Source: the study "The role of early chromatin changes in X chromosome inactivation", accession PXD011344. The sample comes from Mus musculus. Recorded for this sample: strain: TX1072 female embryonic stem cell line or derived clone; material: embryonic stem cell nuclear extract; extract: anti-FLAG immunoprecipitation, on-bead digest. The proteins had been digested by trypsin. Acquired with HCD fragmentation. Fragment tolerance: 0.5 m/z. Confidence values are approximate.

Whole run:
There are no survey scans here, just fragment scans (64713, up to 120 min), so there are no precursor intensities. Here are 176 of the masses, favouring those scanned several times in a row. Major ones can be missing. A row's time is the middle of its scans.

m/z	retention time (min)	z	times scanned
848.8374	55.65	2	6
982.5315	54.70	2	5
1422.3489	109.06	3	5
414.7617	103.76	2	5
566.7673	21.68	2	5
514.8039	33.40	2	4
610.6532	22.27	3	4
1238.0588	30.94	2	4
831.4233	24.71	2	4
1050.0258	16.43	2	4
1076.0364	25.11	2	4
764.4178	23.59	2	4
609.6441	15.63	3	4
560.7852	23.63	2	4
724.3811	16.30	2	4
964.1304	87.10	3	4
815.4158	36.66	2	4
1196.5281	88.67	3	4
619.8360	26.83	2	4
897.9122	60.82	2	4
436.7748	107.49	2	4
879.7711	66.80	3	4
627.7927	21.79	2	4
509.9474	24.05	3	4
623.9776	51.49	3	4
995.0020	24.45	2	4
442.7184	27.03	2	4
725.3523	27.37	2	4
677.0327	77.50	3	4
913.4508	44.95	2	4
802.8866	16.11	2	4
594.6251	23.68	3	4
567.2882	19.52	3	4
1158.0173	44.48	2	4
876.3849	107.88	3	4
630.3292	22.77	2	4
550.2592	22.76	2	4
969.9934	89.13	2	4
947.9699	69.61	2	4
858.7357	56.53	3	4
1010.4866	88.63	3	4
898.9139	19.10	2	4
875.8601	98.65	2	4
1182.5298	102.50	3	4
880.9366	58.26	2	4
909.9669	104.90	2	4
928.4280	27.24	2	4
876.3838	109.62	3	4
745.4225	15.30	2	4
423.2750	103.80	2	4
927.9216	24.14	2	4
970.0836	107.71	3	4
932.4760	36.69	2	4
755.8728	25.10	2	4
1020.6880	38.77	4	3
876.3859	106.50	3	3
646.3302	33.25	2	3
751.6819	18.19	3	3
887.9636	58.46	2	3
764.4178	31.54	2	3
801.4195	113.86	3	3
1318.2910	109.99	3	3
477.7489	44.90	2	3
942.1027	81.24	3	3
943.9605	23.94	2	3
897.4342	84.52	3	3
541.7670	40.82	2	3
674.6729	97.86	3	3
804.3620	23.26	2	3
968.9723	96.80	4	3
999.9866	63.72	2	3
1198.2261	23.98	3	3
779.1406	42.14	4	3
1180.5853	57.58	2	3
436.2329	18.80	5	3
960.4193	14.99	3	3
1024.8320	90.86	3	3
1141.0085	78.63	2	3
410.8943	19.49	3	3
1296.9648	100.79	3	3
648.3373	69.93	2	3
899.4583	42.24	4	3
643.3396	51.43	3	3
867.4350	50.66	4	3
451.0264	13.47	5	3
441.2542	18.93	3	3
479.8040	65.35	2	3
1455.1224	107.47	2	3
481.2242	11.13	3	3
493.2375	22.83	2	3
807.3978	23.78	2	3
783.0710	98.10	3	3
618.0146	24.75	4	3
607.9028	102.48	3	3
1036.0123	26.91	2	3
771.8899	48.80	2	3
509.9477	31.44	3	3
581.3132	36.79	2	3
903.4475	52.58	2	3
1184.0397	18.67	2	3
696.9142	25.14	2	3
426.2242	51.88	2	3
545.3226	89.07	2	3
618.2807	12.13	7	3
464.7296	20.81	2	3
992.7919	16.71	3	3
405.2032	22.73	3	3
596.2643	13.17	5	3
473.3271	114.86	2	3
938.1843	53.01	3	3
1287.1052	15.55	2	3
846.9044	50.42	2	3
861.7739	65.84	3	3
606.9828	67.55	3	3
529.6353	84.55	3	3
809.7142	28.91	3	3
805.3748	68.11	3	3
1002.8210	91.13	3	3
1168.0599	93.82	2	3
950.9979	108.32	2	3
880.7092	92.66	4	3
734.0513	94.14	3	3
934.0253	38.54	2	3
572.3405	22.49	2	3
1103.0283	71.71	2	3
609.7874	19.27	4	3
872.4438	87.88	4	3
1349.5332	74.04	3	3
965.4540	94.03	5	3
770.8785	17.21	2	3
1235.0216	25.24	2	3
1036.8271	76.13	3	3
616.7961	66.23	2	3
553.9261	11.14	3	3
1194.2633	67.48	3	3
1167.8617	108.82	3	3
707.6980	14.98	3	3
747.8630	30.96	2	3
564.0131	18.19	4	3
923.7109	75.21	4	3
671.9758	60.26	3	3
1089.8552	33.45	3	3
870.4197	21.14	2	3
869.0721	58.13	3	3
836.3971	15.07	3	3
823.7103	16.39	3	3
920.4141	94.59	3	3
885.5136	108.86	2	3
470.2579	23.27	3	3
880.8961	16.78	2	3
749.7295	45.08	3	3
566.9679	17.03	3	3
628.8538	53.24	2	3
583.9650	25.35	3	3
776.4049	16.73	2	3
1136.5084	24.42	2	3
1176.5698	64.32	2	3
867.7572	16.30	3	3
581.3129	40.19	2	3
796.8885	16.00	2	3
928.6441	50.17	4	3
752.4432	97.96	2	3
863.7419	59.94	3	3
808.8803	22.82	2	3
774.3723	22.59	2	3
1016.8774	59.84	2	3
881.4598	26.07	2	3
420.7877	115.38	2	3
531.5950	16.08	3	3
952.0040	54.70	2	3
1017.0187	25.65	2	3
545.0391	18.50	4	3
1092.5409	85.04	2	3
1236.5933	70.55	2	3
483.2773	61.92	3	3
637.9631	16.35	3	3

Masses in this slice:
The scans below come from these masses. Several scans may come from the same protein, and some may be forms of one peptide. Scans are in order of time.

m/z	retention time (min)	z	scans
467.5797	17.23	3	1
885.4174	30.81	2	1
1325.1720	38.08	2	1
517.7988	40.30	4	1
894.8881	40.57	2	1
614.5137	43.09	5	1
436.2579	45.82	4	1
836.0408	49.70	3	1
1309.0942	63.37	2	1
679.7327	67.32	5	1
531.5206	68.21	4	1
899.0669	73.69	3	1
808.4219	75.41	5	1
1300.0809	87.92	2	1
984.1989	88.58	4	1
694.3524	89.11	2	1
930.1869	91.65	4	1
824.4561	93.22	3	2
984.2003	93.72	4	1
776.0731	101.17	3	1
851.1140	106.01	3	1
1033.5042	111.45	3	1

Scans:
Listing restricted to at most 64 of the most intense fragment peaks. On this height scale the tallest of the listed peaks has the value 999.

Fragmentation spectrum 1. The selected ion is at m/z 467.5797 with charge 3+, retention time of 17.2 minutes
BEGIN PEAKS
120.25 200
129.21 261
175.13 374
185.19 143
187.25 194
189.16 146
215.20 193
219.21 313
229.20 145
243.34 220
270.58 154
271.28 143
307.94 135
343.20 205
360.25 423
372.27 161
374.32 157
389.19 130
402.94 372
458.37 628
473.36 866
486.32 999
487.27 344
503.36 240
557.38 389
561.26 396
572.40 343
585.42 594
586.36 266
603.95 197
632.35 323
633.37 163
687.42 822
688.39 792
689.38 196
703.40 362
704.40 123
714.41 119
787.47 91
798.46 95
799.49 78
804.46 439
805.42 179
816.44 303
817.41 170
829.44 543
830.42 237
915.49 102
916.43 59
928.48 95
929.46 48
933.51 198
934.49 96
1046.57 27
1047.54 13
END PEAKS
Peak annotations: y1 +R = 175.13 | y3 +NA = 360.25 | y4 +L = 473.36 | y5 +V = 572.40 | y6 +D = 687.42 | y7 +E = 816.44 | y8 +V = 915.49 | y8++ = 458.37 | b2 +RN = 271.28 | b3 +T = 372.27 | b4 +N = 486.32 | b5 +V = 585.42 | b6 +E = 714.41 | b7 +D = 829.44 | b8 +V = 928.48 | y2-NH3 = 229.20 | y3-NH3 = 343.20 | y7-H2O = 798.46 | a1 = 129.21 | b4 isotope = 487.27 | b5 isotope = 586.36 | y7 isotope = 817.41 | b7 isotope = 830.42 | y8 isotope = 916.43 | b8 isotope = 929.46
Match: RNTNVEDVLNAR
Confidence: very high, 99%
Could also be: none found
From: Coiled-coil domain-containing protein 43 (Ccdc43, Q9CR29)

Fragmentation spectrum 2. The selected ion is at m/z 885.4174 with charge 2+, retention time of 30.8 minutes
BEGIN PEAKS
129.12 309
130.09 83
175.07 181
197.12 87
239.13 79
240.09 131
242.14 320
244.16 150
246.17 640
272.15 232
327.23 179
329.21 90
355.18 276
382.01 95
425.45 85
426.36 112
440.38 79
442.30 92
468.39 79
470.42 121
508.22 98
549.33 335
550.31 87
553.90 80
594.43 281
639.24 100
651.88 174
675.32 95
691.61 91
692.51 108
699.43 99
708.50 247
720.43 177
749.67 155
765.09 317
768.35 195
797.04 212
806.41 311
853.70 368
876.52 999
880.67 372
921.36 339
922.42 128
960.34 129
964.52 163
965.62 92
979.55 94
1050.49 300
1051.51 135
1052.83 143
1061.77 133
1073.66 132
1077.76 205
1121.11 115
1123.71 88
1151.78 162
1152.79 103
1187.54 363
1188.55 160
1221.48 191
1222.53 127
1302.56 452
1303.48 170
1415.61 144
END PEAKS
Peak annotations: y1 +R = 175.07 | y2 +A = 246.17 | y5 +TSD = 549.33 | y8 +AAD = 806.41 | y9 +D = 921.36 | y10 +E = 1050.49 | y11 +H = 1187.54 | y11++ = 594.43 | y12 +D = 1302.56 | y12++ = 651.88 | y13 +L = 1415.61 | y13++ = 708.50 | y14++ +L = 765.09 | b2 +AG = 129.12 | b3 +L = 242.14 | b4 +L = 355.18 | b5 +L = 468.39 | b7 +DH = 720.43 | b8++ +E = 425.45 | b9 +D = 964.52 | b11++ +AA = 553.90 | b12 +D = 1221.48 | y13-H2O++ = 699.43 | a4 = 327.23 | a5 = 440.38 | a7 = 692.51 | p-H2O++ = 876.52 | y5 isotope = 550.31 | y9 isotope = 922.42 | b9 isotope = 965.62 | y10 isotope = 1051.51 | y11 isotope = 1188.55 | b12 isotope = 1222.53 | y12 isotope = 1303.48
Match: AGLLLDHEDAADTSDAR
Confidence: very high, 99%
Could also be: none found
From: Pericentrin (Pcnt, P48725)

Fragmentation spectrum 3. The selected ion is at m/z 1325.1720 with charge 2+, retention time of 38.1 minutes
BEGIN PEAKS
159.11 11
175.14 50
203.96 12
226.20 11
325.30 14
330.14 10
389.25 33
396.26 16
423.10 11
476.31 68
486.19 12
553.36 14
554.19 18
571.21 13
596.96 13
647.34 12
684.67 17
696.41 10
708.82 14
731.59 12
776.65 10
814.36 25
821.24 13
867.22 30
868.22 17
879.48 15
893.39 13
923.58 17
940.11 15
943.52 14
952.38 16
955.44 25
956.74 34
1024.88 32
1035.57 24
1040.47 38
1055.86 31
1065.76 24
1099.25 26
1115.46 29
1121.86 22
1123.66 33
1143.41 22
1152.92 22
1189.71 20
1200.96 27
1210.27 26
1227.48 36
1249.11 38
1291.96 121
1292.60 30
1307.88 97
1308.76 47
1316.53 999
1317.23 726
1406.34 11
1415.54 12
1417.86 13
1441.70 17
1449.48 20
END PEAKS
Peak annotations: y1 +R = 175.14 | y6 = 814.36 | b8 = 867.22 | b14 = 1449.48 | p-H2O++ = 1316.53 | b8 isotope = 868.22
Match: QNSQLPAQVQNGPSQEELEIQRR
Confidence: high, 90%
Could also be: none found
From: Protein enabled homolog (Enah, Q03173)

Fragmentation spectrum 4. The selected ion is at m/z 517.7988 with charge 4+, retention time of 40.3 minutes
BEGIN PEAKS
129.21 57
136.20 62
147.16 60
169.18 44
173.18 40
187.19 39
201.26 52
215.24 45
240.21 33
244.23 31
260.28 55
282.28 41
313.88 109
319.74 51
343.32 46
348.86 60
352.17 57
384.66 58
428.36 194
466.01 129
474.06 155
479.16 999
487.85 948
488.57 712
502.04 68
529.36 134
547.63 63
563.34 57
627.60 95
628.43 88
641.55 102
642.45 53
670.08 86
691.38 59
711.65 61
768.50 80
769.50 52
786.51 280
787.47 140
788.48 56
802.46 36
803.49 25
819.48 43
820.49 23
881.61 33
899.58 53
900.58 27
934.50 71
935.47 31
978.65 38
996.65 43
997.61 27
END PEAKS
Peak annotations: y1 +K = 147.16 | y2 +L = 260.28 | y4 +PA = 428.36 | y5 +T = 529.36 | y6 +V = 628.43 | y9 +IGT = 899.58 | y10 +P = 996.65 | b9++ = 487.85 | b13++ = 670.08 | y9-H2O = 881.61 | y10-H2O = 978.65 | y13++ or b12++ = 641.55 | y8 or b7 = 786.51 | y9 isotope = 900.58 | y10 isotope = 997.61
Match: RRSPAAFTSPPIGTVTPALK as its M+1 isotope
Confidence: high, 90%
Could also be: none found
From: Polymerase delta-interacting protein 3 (Poldip3, Q8BG81)

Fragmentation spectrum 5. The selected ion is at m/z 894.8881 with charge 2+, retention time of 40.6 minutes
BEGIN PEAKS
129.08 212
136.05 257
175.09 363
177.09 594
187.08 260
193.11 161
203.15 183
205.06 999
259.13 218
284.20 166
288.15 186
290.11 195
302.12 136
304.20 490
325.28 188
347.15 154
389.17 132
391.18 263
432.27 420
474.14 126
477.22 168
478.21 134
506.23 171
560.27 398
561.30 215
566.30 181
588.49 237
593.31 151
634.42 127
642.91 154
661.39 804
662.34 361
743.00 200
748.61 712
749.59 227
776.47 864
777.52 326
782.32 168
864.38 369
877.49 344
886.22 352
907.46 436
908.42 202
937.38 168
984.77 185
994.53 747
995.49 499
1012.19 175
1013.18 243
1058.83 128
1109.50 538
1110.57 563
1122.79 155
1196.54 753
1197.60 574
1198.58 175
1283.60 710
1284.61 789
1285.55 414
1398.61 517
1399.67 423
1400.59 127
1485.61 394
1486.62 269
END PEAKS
Peak annotations: y1 +R = 175.09 | y2 +I = 288.15 | y4 +GS = 432.27 | y6 +GA = 560.27 | y7 +T = 661.39 | y8 +D = 776.47 | y9 +M = 907.46 | y10 +S = 994.53 | y11 +D = 1109.50 | y12 +S = 1196.54 | y13 +S = 1283.60 | y14 +D = 1398.61 | y15 +S = 1485.61 | b2 +GF = 205.06 | b3 +V = 304.20 | b4 +S = 391.18 | b5 +D = 506.23 | b6 +S = 593.31 | b2-H2O = 187.08 | b9-H2O = 864.38 | a2 = 177.09 | p-H2O++ = 886.22 | y7 isotope = 662.34 | y8 isotope = 777.52 | y9 isotope = 908.42 | y10 isotope = 995.49 | y12 isotope = 1197.60 | y14 isotope = 1399.67 | y15 isotope = 1486.62
Match: GFVSDSSDSMDTGAGSIR
Confidence: very high, 99%
Could also be: none found
From: ATPase inhibitor, mitochondrial (Atp5if1, O35143)

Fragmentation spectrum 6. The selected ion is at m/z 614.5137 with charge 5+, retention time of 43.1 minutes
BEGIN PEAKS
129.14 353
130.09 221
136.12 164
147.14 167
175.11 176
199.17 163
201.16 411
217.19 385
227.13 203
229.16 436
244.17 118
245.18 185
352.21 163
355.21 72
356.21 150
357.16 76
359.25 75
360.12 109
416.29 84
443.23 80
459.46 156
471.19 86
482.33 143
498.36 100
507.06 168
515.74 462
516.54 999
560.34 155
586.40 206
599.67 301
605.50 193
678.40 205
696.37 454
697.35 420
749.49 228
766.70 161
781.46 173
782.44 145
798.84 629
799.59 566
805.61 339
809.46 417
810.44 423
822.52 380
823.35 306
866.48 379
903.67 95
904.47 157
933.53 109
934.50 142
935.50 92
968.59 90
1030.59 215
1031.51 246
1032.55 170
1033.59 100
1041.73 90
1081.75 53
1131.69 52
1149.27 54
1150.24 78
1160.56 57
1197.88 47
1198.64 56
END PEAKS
Peak annotations: y1 +K = 147.14 | y6 = 560.34 | y9++ +TKQ = 459.46 | y11 +QD = 1160.56 | y14++ +LSH = 749.49 | y19++ = 1041.73 | y21++ +SK = 1149.27 | y21+++ = 766.70 | y22++ +P = 1197.88 | y22+++ = 798.84 | y23+++ +A = 822.52 | y24+++ +M = 866.48 | b2 +VE = 229.16 | b3 +M = 360.12 | y1-H2O = 129.14 | y4-H2O = 356.21 | b5-H2O = 586.40 | a2 = 201.16
Match: VEMLMAPSKEQDVLLSHQDTKQEGGLGK
Confidence: very high, 99%
Could also be: none found
From: Kinectin (Ktn1, Q61595)

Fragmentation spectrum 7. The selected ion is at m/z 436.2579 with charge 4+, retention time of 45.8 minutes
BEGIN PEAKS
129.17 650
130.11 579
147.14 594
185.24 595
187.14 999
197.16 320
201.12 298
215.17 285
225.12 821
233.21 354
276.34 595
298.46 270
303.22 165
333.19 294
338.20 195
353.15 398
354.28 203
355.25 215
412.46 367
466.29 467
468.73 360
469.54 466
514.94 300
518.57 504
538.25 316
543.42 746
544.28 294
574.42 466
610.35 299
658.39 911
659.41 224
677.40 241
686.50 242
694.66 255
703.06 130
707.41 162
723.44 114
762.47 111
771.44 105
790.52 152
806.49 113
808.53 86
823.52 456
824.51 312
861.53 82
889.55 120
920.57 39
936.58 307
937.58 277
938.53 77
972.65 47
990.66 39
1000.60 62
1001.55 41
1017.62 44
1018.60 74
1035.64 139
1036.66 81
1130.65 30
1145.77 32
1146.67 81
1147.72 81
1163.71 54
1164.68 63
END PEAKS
Peak annotations: y1 +K = 147.14 | y6 = 823.52 | y6++ = 412.46 | y7 +L = 936.58 | y7++ = 468.73 | y8 +V = 1035.64 | y8++ = 518.57 | y9 +Q = 1163.71 | y11++ +QL = 703.06 | y12++ +H = 771.44 | y12+++ = 514.94 | b2 +LS = 201.12 | b3 +H = 338.20 | b4 +Q = 466.29 | b6 +LQ = 707.41 | y1-H2O = 129.17 | y8-H2O = 1017.62 | y8-NH3 = 1018.60 | y9-NH3 = 1146.67 | y6 isotope = 824.51 | y8 isotope = 1036.66
Match: LSHQLQVLYRPFLK
Confidence: very high, 99%
Could also be: none found
From: Pericentrin (Pcnt, P48725)

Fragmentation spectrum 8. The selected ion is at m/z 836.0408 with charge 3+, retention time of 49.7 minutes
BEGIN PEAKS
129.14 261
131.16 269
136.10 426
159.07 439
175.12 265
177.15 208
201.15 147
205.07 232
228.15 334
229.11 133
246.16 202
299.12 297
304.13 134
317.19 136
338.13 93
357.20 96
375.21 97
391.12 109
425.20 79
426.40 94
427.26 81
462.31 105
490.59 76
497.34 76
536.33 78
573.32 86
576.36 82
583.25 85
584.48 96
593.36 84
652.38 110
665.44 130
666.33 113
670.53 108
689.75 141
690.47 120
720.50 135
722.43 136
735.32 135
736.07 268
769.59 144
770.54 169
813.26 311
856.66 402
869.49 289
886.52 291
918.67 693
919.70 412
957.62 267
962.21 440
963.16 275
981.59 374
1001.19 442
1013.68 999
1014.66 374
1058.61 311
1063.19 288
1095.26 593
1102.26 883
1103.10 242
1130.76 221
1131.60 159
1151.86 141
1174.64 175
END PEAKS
Against scan 5, this peptide measures about 717.34 Da heavier. Shared peaks include scan 5's b2, b3, b4 and b6.
Peak annotations: y6 = 536.33 | y15++ = 689.75 | y17++ +MD = 813.26 | y18++ +S = 856.66 | y20++ +SD = 957.62 | y21++ +S = 1001.19 | y22++ +D = 1058.61 | y23++ +S = 1102.26 | y23+++ = 735.32 | b2 +GF = 205.07 | b3 +V = 304.13 | b4 +S = 391.12 | b6 +DS = 593.36 | y1-H2O = 129.14 | y5-NH3 = 462.31 | b14-H2O++ = 670.53 | a2 = 177.15 | y24++ or b24++ = 1151.86
Match: GFVSDSSDSMDTGAGSIREAGGAFGK
Confidence: very high, 99%
Could also be: none found
From: ATPase inhibitor, mitochondrial (Atp5if1, O35143)

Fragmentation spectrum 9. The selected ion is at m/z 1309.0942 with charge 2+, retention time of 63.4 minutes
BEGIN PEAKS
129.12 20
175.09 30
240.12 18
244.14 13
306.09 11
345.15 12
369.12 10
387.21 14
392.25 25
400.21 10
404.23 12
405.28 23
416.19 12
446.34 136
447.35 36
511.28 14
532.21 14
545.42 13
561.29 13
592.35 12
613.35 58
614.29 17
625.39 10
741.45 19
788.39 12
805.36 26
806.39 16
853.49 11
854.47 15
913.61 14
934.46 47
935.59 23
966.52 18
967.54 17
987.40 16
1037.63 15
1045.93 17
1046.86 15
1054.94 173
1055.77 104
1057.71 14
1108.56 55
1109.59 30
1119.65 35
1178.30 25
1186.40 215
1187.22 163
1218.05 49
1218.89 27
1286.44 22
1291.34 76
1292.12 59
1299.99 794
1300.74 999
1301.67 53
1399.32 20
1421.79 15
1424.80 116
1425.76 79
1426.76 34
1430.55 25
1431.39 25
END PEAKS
Peak annotations: y1 +R = 175.09 | y4 +TIG = 446.34 | y5 +D = 561.29 | y8 +NYQ = 966.52 | y10 +AA = 1108.56 | b6 = 805.36 | b7 +E = 934.46 | p-H2O++ = 1299.99 | y4 isotope = 447.35 | b6 isotope = 806.39 | b7 isotope = 935.59 | y10 isotope = 1109.59
Match: QMREMEENFALEAANYQDTIGR as its M+1 isotope
Confidence: moderate, 70%
Could also be: QMREMEENFALEAANYEDTIGR - very low, 20%
From: Vimentin (Vim, P20152), if the peptide is right

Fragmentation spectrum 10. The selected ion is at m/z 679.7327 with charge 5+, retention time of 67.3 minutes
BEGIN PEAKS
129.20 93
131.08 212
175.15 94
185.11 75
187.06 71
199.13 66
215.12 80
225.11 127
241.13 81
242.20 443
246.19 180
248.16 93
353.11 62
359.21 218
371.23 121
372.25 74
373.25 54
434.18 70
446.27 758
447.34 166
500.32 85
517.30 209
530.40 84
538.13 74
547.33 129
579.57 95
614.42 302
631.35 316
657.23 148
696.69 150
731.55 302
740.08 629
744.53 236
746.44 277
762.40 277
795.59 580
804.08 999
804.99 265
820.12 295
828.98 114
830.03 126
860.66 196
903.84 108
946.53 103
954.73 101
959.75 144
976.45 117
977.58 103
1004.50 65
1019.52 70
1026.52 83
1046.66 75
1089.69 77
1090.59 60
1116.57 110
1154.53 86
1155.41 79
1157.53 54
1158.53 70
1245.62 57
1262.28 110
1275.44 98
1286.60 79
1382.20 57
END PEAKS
Peak annotations: y1 +R = 175.15 | y2 +A = 246.19 | y3 +L = 359.21 | y4 +S = 446.27 | y5 +A = 517.30 | y7 +DN = 746.44 | y12++ = 696.69 | y13++ +S = 740.08 | y14++ +Q = 804.08 | y15++ +L = 860.66 | y17++ +ST = 954.73 | b2 +LQ = 242.20 | b3 +E = 371.23 | b4 +E = 500.32 | b9 = 1157.53 | b9++ = 579.57 | b10 +E = 1286.60 | b21++ = 1275.44 | b2-NH3 = 225.11 | b14-H2O++ = 828.98 | y6 or b5 = 631.35 | y4 isotope = 447.34
Match: LQEEMLQREEAESTLQSFRQDVDNASLAR as its M+1 isotope
Confidence: moderate, 80%
Could also be: LQEEMLQREEAESTLQSFRQ[Deamidated]DVDNASLAR - very low, 10%
From: Vimentin (Vim, P20152)

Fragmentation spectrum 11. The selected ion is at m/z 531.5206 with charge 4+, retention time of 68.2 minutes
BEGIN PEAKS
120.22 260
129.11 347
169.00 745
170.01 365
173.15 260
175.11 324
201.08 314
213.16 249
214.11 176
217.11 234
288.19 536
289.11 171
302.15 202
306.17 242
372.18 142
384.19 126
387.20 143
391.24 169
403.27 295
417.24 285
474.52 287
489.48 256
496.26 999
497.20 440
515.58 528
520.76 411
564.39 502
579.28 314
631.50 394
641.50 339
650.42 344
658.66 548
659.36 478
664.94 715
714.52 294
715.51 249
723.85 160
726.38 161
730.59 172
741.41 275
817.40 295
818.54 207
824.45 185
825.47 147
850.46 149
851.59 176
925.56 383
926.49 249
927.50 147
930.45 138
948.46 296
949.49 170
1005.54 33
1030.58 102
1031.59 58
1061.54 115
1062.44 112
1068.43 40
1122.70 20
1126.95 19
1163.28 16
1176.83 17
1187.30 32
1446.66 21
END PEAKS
Peak annotations: y1 +R = 175.11 | y2 +I = 288.19 | y3 +E = 417.24 | y4 +F = 564.39 | y6 +FL = 824.45 | y7 +T = 925.56 | y16+++ = 664.94 | b3++ +MLR = 201.08 | b5 +TE = 631.50 | b8 +SDD = 948.46 | b9 +L = 1061.54 | b11++ +HT = 650.42 | b12 +F = 1446.66 | b12++ = 723.85 | b13+++ +L = 520.76 | b3-NH3 = 384.19 | b8-H2O = 930.45 | b11-H2O++ = 641.50 | a2 = 217.11 | imm. F = 120.22 | y7 isotope = 926.49 | b8 isotope = 949.49
Match: MLRTESDDLHTFLFEIR
Confidence: very high, 99%
Could also be: none found
From: Nuclear pore complex protein Nup214 (Nup214, Q80U93)

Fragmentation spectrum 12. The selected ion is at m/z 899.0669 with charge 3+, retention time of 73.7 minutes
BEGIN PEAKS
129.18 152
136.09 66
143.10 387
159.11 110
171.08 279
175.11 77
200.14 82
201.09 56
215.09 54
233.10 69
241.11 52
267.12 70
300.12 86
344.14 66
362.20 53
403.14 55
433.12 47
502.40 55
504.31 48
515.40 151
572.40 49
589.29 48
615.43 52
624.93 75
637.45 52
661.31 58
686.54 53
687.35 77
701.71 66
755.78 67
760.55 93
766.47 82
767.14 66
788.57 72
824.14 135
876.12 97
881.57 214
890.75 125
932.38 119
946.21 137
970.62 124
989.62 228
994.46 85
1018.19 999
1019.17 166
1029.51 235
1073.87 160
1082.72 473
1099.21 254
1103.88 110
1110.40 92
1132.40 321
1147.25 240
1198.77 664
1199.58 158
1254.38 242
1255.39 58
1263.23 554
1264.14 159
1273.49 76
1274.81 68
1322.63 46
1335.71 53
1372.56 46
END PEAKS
Peak annotations: y1 +R = 175.11 | y6 = 687.35 | y6++ = 344.14 | y13++ = 766.47 | y14++ +D = 824.14 | y15++ +D = 881.57 | y16++ +E = 946.21 | y17++ +S = 989.62 | y18++ +G = 1018.19 | y19++ +E = 1082.72 | y20++ +E = 1147.25 | y21++ +C = 1198.77 | y22++ +E = 1263.23 | b2 +AV = 171.08 | b3 +E = 300.12 | b4 +C = 403.14 | b6 +EE = 661.31 | y9-NH3 = 1029.51 | a2 = 143.10 | a5 = 504.31 | y22-H2O++ or y22-NH3++ = 1254.38
Match: AVECEEGSEDDESLREMVELAAQR
Confidence: very high, 99%
Could also be: none found
From: Cleavage and polyadenylation specificity factor subunit 3 (Cpsf3, Q9QXK7)

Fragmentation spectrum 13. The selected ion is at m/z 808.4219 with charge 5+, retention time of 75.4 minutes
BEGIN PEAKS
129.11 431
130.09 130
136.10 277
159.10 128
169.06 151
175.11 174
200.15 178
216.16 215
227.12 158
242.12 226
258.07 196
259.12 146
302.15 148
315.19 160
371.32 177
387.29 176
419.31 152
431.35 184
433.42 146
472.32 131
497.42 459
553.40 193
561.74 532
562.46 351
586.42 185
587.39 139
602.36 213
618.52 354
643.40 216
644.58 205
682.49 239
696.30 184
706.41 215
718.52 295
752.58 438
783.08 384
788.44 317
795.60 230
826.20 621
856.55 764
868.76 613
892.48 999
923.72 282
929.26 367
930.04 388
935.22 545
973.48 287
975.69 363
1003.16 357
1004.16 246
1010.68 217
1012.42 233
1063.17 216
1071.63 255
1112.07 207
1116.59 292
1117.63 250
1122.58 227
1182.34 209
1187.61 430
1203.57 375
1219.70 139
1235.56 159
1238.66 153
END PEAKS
Peak annotations: y1 +R = 175.11 | y8 = 856.55 | y10 +SK = 1071.63 | y12++ +DV = 643.40 | y21++ = 1182.34 | y21+++ = 788.44 | y22++ +I = 1238.66 | y22+++ = 826.20 | y24+++ +AQ = 892.48 | y25+++ +Q = 935.22 | b2 +KL = 242.12 | b6 = 752.58 | b7++ +I = 433.42 | b8++ +Q = 497.42 | b9 +E = 1122.58 | b9++ = 561.74 | b10 +L = 1235.56 | b10++ = 618.52
Match: KLHDEEIQELQAQIQ[Deamidated]EQHVQIDVDVSKPDLTAALR
Confidence: low, 45%
Could also be: KLHDEEIQELQAQIQEQ[Deamidated]HVQIDVDVSKPDLTAALR - very low, 15%; KLHDEEIQELQAQIQEQHVQ[Deamidated]IDVDVSKPDLTAALR - very low, 10%; KLHDEEIQELQAQ[Deamidated]IQEQHVQIDVDVSKPDLTAALR - very low, 10%
From: Vimentin (Vim, P20152), if the peptide is right

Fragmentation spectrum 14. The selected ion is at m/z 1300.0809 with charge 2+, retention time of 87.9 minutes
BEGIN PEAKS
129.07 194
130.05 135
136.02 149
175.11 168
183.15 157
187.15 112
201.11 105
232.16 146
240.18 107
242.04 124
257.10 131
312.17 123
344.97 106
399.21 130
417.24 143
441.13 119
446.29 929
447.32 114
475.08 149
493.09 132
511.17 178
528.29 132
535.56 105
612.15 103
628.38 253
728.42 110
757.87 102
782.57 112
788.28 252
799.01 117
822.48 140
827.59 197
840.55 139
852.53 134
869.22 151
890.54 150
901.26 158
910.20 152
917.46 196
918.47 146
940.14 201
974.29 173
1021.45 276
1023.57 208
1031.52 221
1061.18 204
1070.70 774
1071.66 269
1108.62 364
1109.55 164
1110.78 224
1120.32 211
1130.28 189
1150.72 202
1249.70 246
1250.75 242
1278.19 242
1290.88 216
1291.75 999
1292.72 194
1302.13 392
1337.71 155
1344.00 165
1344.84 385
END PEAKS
Peak annotations: y1 +R = 175.11 | y2 +G = 232.16 | y4 +TI = 446.29 | y7 +YQD = 852.53 | y10 +AAN = 1108.62 | b3 +[Gln->pyro-Glu]-QMR = 399.21 | b4 +E = 528.29 | b6 +ME = 788.28 | b7 +E = 917.46 | b8 +N = 1031.52 | b10 +FA = 1249.70 | b4-NH3 = 511.17 | b11-H2O = 1344.84 | imm. Y = 136.02 | y4 isotope = 447.32 | b7 isotope = 918.47 | y10 isotope = 1109.55 | b10 isotope = 1250.75
Match: [Gln->pyro-Glu]-QMREMEENFALEAANYQDTIGR
Confidence: very high, 99%
Could also be: none found
From: Vimentin (Vim, P20152)

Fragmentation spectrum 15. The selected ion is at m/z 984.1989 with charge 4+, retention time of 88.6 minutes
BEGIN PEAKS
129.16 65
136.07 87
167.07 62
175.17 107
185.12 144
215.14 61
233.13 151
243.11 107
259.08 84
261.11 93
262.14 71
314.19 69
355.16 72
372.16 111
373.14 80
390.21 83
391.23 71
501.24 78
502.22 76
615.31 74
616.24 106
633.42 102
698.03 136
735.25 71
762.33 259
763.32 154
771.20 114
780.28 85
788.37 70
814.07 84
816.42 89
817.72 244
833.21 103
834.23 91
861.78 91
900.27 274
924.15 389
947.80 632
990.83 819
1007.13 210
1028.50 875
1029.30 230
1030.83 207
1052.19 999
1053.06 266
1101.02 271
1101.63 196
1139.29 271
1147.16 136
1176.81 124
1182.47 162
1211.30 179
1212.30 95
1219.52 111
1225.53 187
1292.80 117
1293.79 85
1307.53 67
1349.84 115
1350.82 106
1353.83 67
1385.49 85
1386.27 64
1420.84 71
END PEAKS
Peak annotations: y1 +R = 175.17 | y11++ = 698.03 | y19++ = 1147.16 | y23++ = 1385.49 | y23+++ = 924.15 | y24+++ +A = 947.80 | y25+++ +E = 990.83 | y26+++ +L = 1028.50 | y27+++ +A = 1052.19 | y30+++ +ENF = 1182.47 | y31+++ +E = 1225.53 | b2 +EM = 261.11 | b3 +E = 390.21 | b6 +ENF = 780.28 | b2-H2O = 243.11 | b3-H2O = 372.16 | b4-H2O = 501.24 | b5-H2O = 615.31 | b5-NH3 = 616.24 | b6-H2O = 762.33 | b7-H2O = 833.21 | a2 = 233.13 | b5 or y10++ = 633.42 | imm. Y = 136.07
Match: EMEENFALEAANYEDTIGRLQDEIQNM[Oxidation]KEEMAR
Confidence: low, 55%
Could also be: EMEENFALEAANYQDTIGRLQDEIQNM[Oxidation]KEEMAR as its M+1 isotope - very low, 30%; EMEENFALEAANYEDTIGRLQDEIQNMKEEM[Oxidation]AR - very low, 15%
From: Vimentin (Vim, P20152) (or a close relative), if the peptide is right

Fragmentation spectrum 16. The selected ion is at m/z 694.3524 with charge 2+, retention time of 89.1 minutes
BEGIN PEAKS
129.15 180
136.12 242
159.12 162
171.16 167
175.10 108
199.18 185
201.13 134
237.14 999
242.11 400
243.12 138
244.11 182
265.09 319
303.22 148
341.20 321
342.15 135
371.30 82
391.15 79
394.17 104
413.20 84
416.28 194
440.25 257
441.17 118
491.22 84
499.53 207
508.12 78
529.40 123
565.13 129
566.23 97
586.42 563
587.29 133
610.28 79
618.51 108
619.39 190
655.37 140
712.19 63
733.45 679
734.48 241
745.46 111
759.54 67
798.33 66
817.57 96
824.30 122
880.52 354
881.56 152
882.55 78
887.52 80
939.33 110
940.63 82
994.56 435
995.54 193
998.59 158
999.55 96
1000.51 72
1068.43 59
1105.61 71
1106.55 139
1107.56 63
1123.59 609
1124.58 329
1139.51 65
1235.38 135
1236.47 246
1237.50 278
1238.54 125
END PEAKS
Peak annotations: y1 +R = 175.10 | y3 +AG = 303.22 | y4 +L = 416.28 | y5 +L = 529.40 | y6 +G = 586.42 | y7 +F = 733.45 | y8 +F = 880.52 | y9 +N = 994.56 | y10 +E = 1123.59 | b2 +TY = 265.09 | b3 +E = 394.17 | b4 +N = 508.12 | b5 +F = 655.37 | y10-H2O = 1105.61 | y10-NH3 = 1106.55 | b4-NH3 = 491.22 | b9-NH3 = 1068.43 | b10-NH3 = 1139.51 | a2 = 237.14 | imm. Y = 136.12 | y6 isotope = 587.29 | y7 isotope = 734.48 | y8 isotope = 881.56 | y9 isotope = 995.54 | y10-NH3 isotope = 1107.56 | y10 isotope = 1124.58
Match: TYENFFGLLAGR
Confidence: very high, 99%
Could also be: none found
From: a variant or close relative of Pre-mRNA-splicing factor CWC22 homolog (Cwc22, Q8C5N3)

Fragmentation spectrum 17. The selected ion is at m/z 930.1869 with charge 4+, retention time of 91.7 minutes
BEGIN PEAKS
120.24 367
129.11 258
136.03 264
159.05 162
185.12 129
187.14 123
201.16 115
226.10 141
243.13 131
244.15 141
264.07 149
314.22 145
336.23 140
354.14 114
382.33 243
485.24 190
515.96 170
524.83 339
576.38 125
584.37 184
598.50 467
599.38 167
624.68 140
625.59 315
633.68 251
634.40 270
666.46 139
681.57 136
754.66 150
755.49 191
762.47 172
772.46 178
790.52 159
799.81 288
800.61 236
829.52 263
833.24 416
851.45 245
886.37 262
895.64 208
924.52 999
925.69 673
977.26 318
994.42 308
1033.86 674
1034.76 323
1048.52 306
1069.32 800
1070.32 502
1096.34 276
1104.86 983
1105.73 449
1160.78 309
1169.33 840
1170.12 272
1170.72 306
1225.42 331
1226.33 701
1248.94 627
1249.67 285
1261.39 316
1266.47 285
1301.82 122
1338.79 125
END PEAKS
Peak annotations: y6 = 762.47 | y11++ = 666.46 | y17++ = 1033.86 | y18++ +A = 1069.32 | y19++ +A = 1104.86 | y20++ +E = 1169.33 | y21++ +L = 1225.42 | y22++ +A = 1261.39 | b8 = 1048.52 | b8++ = 524.83 | b9++ +F = 598.50 | b10 +A = 1266.47 | b13++ +LEA = 790.52 | y1-H2O = 129.11 | b2-NH3 = 243.13 | imm. F = 120.24 | imm. Y = 136.03
Match: QMREMEENFALEAANYQDTIGRLQDEIQNMK as its M+2 isotope
Confidence: low, 60%
Could also be: QMREMEENFALEAANYQDTIGRLQDEIQN[Deamidated]MK as its M+1 isotope - very low, 10%; QMREMEENFALEAANYQDTIGRLQDEIQ[Deamidated]NMK as its M+1 isotope - very low, 5%
From: Vimentin (Vim, P20152), if the peptide is right

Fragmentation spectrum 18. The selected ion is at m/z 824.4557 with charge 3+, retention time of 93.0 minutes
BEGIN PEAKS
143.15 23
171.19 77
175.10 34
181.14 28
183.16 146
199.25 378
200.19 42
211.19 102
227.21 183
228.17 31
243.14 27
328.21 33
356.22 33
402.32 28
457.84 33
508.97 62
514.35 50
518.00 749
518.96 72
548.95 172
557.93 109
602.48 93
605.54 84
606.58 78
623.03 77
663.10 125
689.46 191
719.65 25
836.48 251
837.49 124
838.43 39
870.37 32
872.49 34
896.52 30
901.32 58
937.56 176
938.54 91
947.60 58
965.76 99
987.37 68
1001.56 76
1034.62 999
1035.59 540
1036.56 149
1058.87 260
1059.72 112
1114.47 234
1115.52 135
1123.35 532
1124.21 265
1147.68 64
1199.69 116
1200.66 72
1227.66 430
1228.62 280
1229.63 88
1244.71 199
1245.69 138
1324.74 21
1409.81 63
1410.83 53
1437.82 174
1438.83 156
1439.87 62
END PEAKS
Peak annotations: y1 +R = 175.10 | y3 +NL = 402.32 | y5 +SL = 602.48 | y6 +S = 689.46 | y7 +F = 836.48 | y8 +T = 937.56 | y9 +P = 1034.62 | y9++ = 518.00 | y10 +L = 1147.68 | y11 +P = 1244.71 | y11++ = 623.03 | y16++ = 901.32 | y17++ +E = 965.76 | y19++ +GE = 1058.87 | y20++ +E = 1123.35 | b2 +LL = 227.21 | b3 +E = 356.22 | b8++ = 457.84 | b10++ +IS = 557.93 | b11 +L = 1227.66 | b12 +P = 1324.74 | b12++ = 663.10 | b13 +L = 1437.82 | b13++ = 719.65 | b8-H2O = 896.52 | b10-H2O++ = 548.95 | b11-H2O++ = 605.54 | a2 = 199.25 | a3 = 328.21 | a11 = 1199.69 | y7 isotope = 837.49 | y8 isotope = 938.54 | b11 isotope = 1228.62 | y11 isotope = 1245.69 | b13 isotope = 1438.83
Match: LLEGEESRISLPLPTFSSLNLR
Confidence: very high, 99%
Could also be: none found
From: Vimentin (Vim, P20152)

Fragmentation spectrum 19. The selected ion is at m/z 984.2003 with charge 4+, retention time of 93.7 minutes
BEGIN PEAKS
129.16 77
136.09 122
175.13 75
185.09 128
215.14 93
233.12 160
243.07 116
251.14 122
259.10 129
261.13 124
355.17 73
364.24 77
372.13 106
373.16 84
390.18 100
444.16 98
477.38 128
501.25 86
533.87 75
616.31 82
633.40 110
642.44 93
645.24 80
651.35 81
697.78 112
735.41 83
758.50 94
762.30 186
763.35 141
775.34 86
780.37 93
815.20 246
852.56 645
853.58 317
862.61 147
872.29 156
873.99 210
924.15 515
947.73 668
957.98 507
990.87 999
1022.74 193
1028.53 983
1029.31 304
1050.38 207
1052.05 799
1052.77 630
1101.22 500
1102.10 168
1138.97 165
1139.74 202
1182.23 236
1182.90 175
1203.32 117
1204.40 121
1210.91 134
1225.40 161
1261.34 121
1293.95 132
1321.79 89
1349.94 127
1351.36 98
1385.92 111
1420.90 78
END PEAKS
Peak annotations: y1 +R = 175.13 | y11++ = 697.78 | y20++ = 1210.91 | y22++ +NY = 1349.94 | y23+++ +A = 924.15 | y24++ +A = 1420.90 | y24+++ = 947.73 | y25+++ +E = 990.87 | y26+++ +L = 1028.53 | y27+++ +A = 1052.05 | y28+++ +F = 1101.22 | y30+++ +EN = 1182.23 | b2 +EM = 261.13 | b3 +E = 390.18 | b6 +ENF = 780.37 | b2-H2O = 243.07 | b3-H2O = 372.13 | b4-H2O = 501.25 | b6-H2O = 762.30 | b20-H2O++ = 1139.74 | b22-H2O++ = 1261.34 | a2 = 233.12 | b5 or y10++ = 633.40 | imm. Y = 136.09
Match: EMEENFALEAANYQDTIGRLQDEIQNM[Oxidation]KEEMAR as its M+1 isotope
Confidence: moderate, 70%
Could also be: EMEENFALEAANYEDTIGRLQDEIQNMKEEM[Oxidation]AR - very low, 10%; EMEENFALEAANYEDTIGRLQDEIQNM[Oxidation]KEEMAR - very low, 10%
From: Vimentin (Vim, P20152), if the peptide is right

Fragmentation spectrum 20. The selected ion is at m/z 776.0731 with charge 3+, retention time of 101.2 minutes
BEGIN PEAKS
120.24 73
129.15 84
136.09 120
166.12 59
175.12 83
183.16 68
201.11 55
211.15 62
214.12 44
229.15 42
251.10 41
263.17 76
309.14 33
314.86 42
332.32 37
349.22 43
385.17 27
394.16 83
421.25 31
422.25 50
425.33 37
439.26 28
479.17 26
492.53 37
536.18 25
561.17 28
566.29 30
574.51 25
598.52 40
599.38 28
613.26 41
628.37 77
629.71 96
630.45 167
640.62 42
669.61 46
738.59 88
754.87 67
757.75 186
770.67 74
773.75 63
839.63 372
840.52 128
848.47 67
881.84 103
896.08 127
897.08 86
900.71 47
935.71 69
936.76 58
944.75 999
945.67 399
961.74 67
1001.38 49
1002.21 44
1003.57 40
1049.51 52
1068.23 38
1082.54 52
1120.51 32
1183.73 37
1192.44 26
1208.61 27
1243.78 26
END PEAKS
Peak annotations: y1 +R = 175.12 | y2++ +R = 166.12 | y5 +LLA = 628.37 | y7++ +SA = 394.16 | y13++ = 738.59 | y16++ +GGS = 839.63 | y17++ +L = 896.08 | y18++ +P = 944.75 | y18+++ = 630.45 | y20++ +PL = 1049.51 | b3 +GNG = 229.15 | b5 +PL = 439.26 | b6 +P = 536.18 | b3-H2O = 211.15 | b4-NH3 = 309.14 | b5-H2O = 421.25 | b5-NH3 = 422.25 | a3 = 201.11
Match: GNGPLPLGGSGLMEEMSALLARR
Confidence: high, 90%
Could also be: none found
From: Protein enabled homolog (Enah, Q03173)

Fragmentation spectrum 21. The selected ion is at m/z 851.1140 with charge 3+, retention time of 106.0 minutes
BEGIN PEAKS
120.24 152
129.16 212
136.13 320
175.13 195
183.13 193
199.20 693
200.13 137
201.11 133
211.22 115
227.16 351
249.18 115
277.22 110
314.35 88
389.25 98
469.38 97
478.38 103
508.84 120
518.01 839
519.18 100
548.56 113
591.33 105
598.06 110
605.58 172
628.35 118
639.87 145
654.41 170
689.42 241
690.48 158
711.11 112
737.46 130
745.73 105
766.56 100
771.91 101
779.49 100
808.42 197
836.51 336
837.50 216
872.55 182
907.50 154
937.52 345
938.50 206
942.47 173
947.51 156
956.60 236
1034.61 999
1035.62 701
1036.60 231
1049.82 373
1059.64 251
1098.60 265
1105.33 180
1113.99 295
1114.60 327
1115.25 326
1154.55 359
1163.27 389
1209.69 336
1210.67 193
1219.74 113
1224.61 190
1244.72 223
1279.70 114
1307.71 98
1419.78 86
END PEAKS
Against scan 18, the neutral mass is about 79.97 Da heavier. Recurring here: scan 18's b2, y1, y6, y7, y8, y9, y9++ and y11. Shifted by that mass, divided by the ion's charge: scan 18's b10++ to 598.06, b11 to 1307.71, y19++ to 1098.60, y20++ to 1163.27.
Peak annotations: y1 +R = 175.13 | y6 = 689.42 | y7 +F = 836.51 | y8 +T = 937.52 | y8++ = 469.38 | y9 +P = 1034.61 | y9++ = 518.01 | y11 +PL = 1244.72 | y14++ +ISL = 779.49 | y19++ = 1098.60 | y20++ +E = 1163.27 | y21++ +L = 1219.74 | b2 +LL = 227.16 | b10++ = 598.06 | b11 +L = 1307.71 | y17-H3PO4++ = 956.60 | y19-H3PO4++ = 1049.82 | b11-H3PO4 = 1209.69 | b11-H3PO4++ = 605.58 | b13-H3PO4 = 1419.78 | a2 = 199.20 | imm. F = 120.24 | y7 isotope = 837.50 | y8 isotope = 938.50 | y9 isotope = 1035.62 | b11-H3PO4 isotope = 1210.67
Match: LLEGEES[Phospho]RISLPLPTFSSLNLR
Confidence: low, 60%
Could also be: LLEGEESRIS[Phospho]LPLPTFSSLNLR - very low, 35%
From: Vimentin (Vim, P20152)

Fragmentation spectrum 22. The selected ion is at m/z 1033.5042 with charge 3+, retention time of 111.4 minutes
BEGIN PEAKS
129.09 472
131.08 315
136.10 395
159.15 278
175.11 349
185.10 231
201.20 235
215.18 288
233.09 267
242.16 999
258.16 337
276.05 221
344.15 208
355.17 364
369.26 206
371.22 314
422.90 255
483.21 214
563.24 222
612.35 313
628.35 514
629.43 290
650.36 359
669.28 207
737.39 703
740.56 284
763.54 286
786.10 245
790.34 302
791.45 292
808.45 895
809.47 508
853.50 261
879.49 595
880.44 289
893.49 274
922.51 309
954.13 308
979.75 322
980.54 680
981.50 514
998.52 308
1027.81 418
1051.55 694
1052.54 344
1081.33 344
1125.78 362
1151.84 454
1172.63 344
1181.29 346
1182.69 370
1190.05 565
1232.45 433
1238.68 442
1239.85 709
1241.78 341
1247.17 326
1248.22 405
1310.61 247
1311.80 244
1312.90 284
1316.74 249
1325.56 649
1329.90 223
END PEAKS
Peak annotations: -
Match: unknown

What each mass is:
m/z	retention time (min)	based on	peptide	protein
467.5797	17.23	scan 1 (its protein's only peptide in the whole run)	RNTNVEDVLNAR	Ccdc43 (rests on one peptide)
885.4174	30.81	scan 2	AGLLLDHEDAADTSDAR	Pcnt
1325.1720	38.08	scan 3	QNSQLPAQVQNGPSQEELEIQRR	Enah
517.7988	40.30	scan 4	RRSPAAFTSPPIGTVTPALK as its M+1 isotope	Poldip3
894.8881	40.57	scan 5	GFVSDSSDSMDTGAGSIR	Atp5if1
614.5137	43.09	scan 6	VEMLMAPSKEQDVLLSHQDTKQEGGLGK	Ktn1
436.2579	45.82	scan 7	LSHQLQVLYRPFLK	Pcnt
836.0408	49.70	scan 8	GFVSDSSDSMDTGAGSIREAGGAFGK	Atp5if1
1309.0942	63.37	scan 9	QMREMEENFALEAANYQDTIGR as its M+1 isotope (uncertain)	Vim, if the peptide is right
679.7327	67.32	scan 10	LQEEMLQREEAESTLQSFRQDVDNASLAR as its M+1 isotope (uncertain)	Vim
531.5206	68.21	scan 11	MLRTESDDLHTFLFEIR	Nup214
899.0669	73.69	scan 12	AVECEEGSEDDESLREMVELAAQR	Cpsf3
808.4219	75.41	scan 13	KLHDEEIQELQAQIQ[Deamidated]EQHVQIDVDVSKPDLTAALR (only a guess)	Vim, if the peptide is right
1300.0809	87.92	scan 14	[Gln->pyro-Glu]-QMREMEENFALEAANYQDTIGR	Vim
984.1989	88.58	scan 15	EMEENFALEAANYEDTIGRLQDEIQNM[Oxidation]KEEMAR (uncertain)	Vim (or a close relative), if the peptide is right
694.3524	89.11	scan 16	TYENFFGLLAGR	a variant or close relative of Cwc22
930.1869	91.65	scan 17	QMREMEENFALEAANYQDTIGRLQDEIQNMK as its M+2 isotope (uncertain)	Vim, if the peptide is right
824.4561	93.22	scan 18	LLEGEESRISLPLPTFSSLNLR	Vim
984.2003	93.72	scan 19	EMEENFALEAANYQDTIGRLQDEIQNM[Oxidation]KEEMAR as its M+1 isotope (uncertain)	Vim, if the peptide is right
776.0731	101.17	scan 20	GNGPLPLGGSGLMEEMSALLARR	Enah
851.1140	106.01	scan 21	LLEGEES[Phospho]RISLPLPTFSSLNLR (site uncertain)	Vim
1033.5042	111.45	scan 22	not assigned	-

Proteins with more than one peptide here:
- Scans 2 and 7: 2 peptides of Pericentrin (Pcnt, P48725). These scans cover residues 961-977 and 1654-1667 of its 2898 residues.
- Scans 3 and 20: 2 peptides of Protein enabled homolog (Enah, Q03173). These scans cover residues 142-164 and 665-687 of its 802 residues.
- Scans 5 and 8: 2 peptides of ATPase inhibitor, mitochondrial (Atp5if1, O35143). These scans cover residues 24-49 of its 106 residues.
- Scans 10, 14, 18 and 21: 3 peptides of Vimentin (Vim, P20152). These scans cover residues 189-217, 343-364 and 403-424 of its 466 residues. Scans 9, 13, 15, 17 and 19 may belong here too.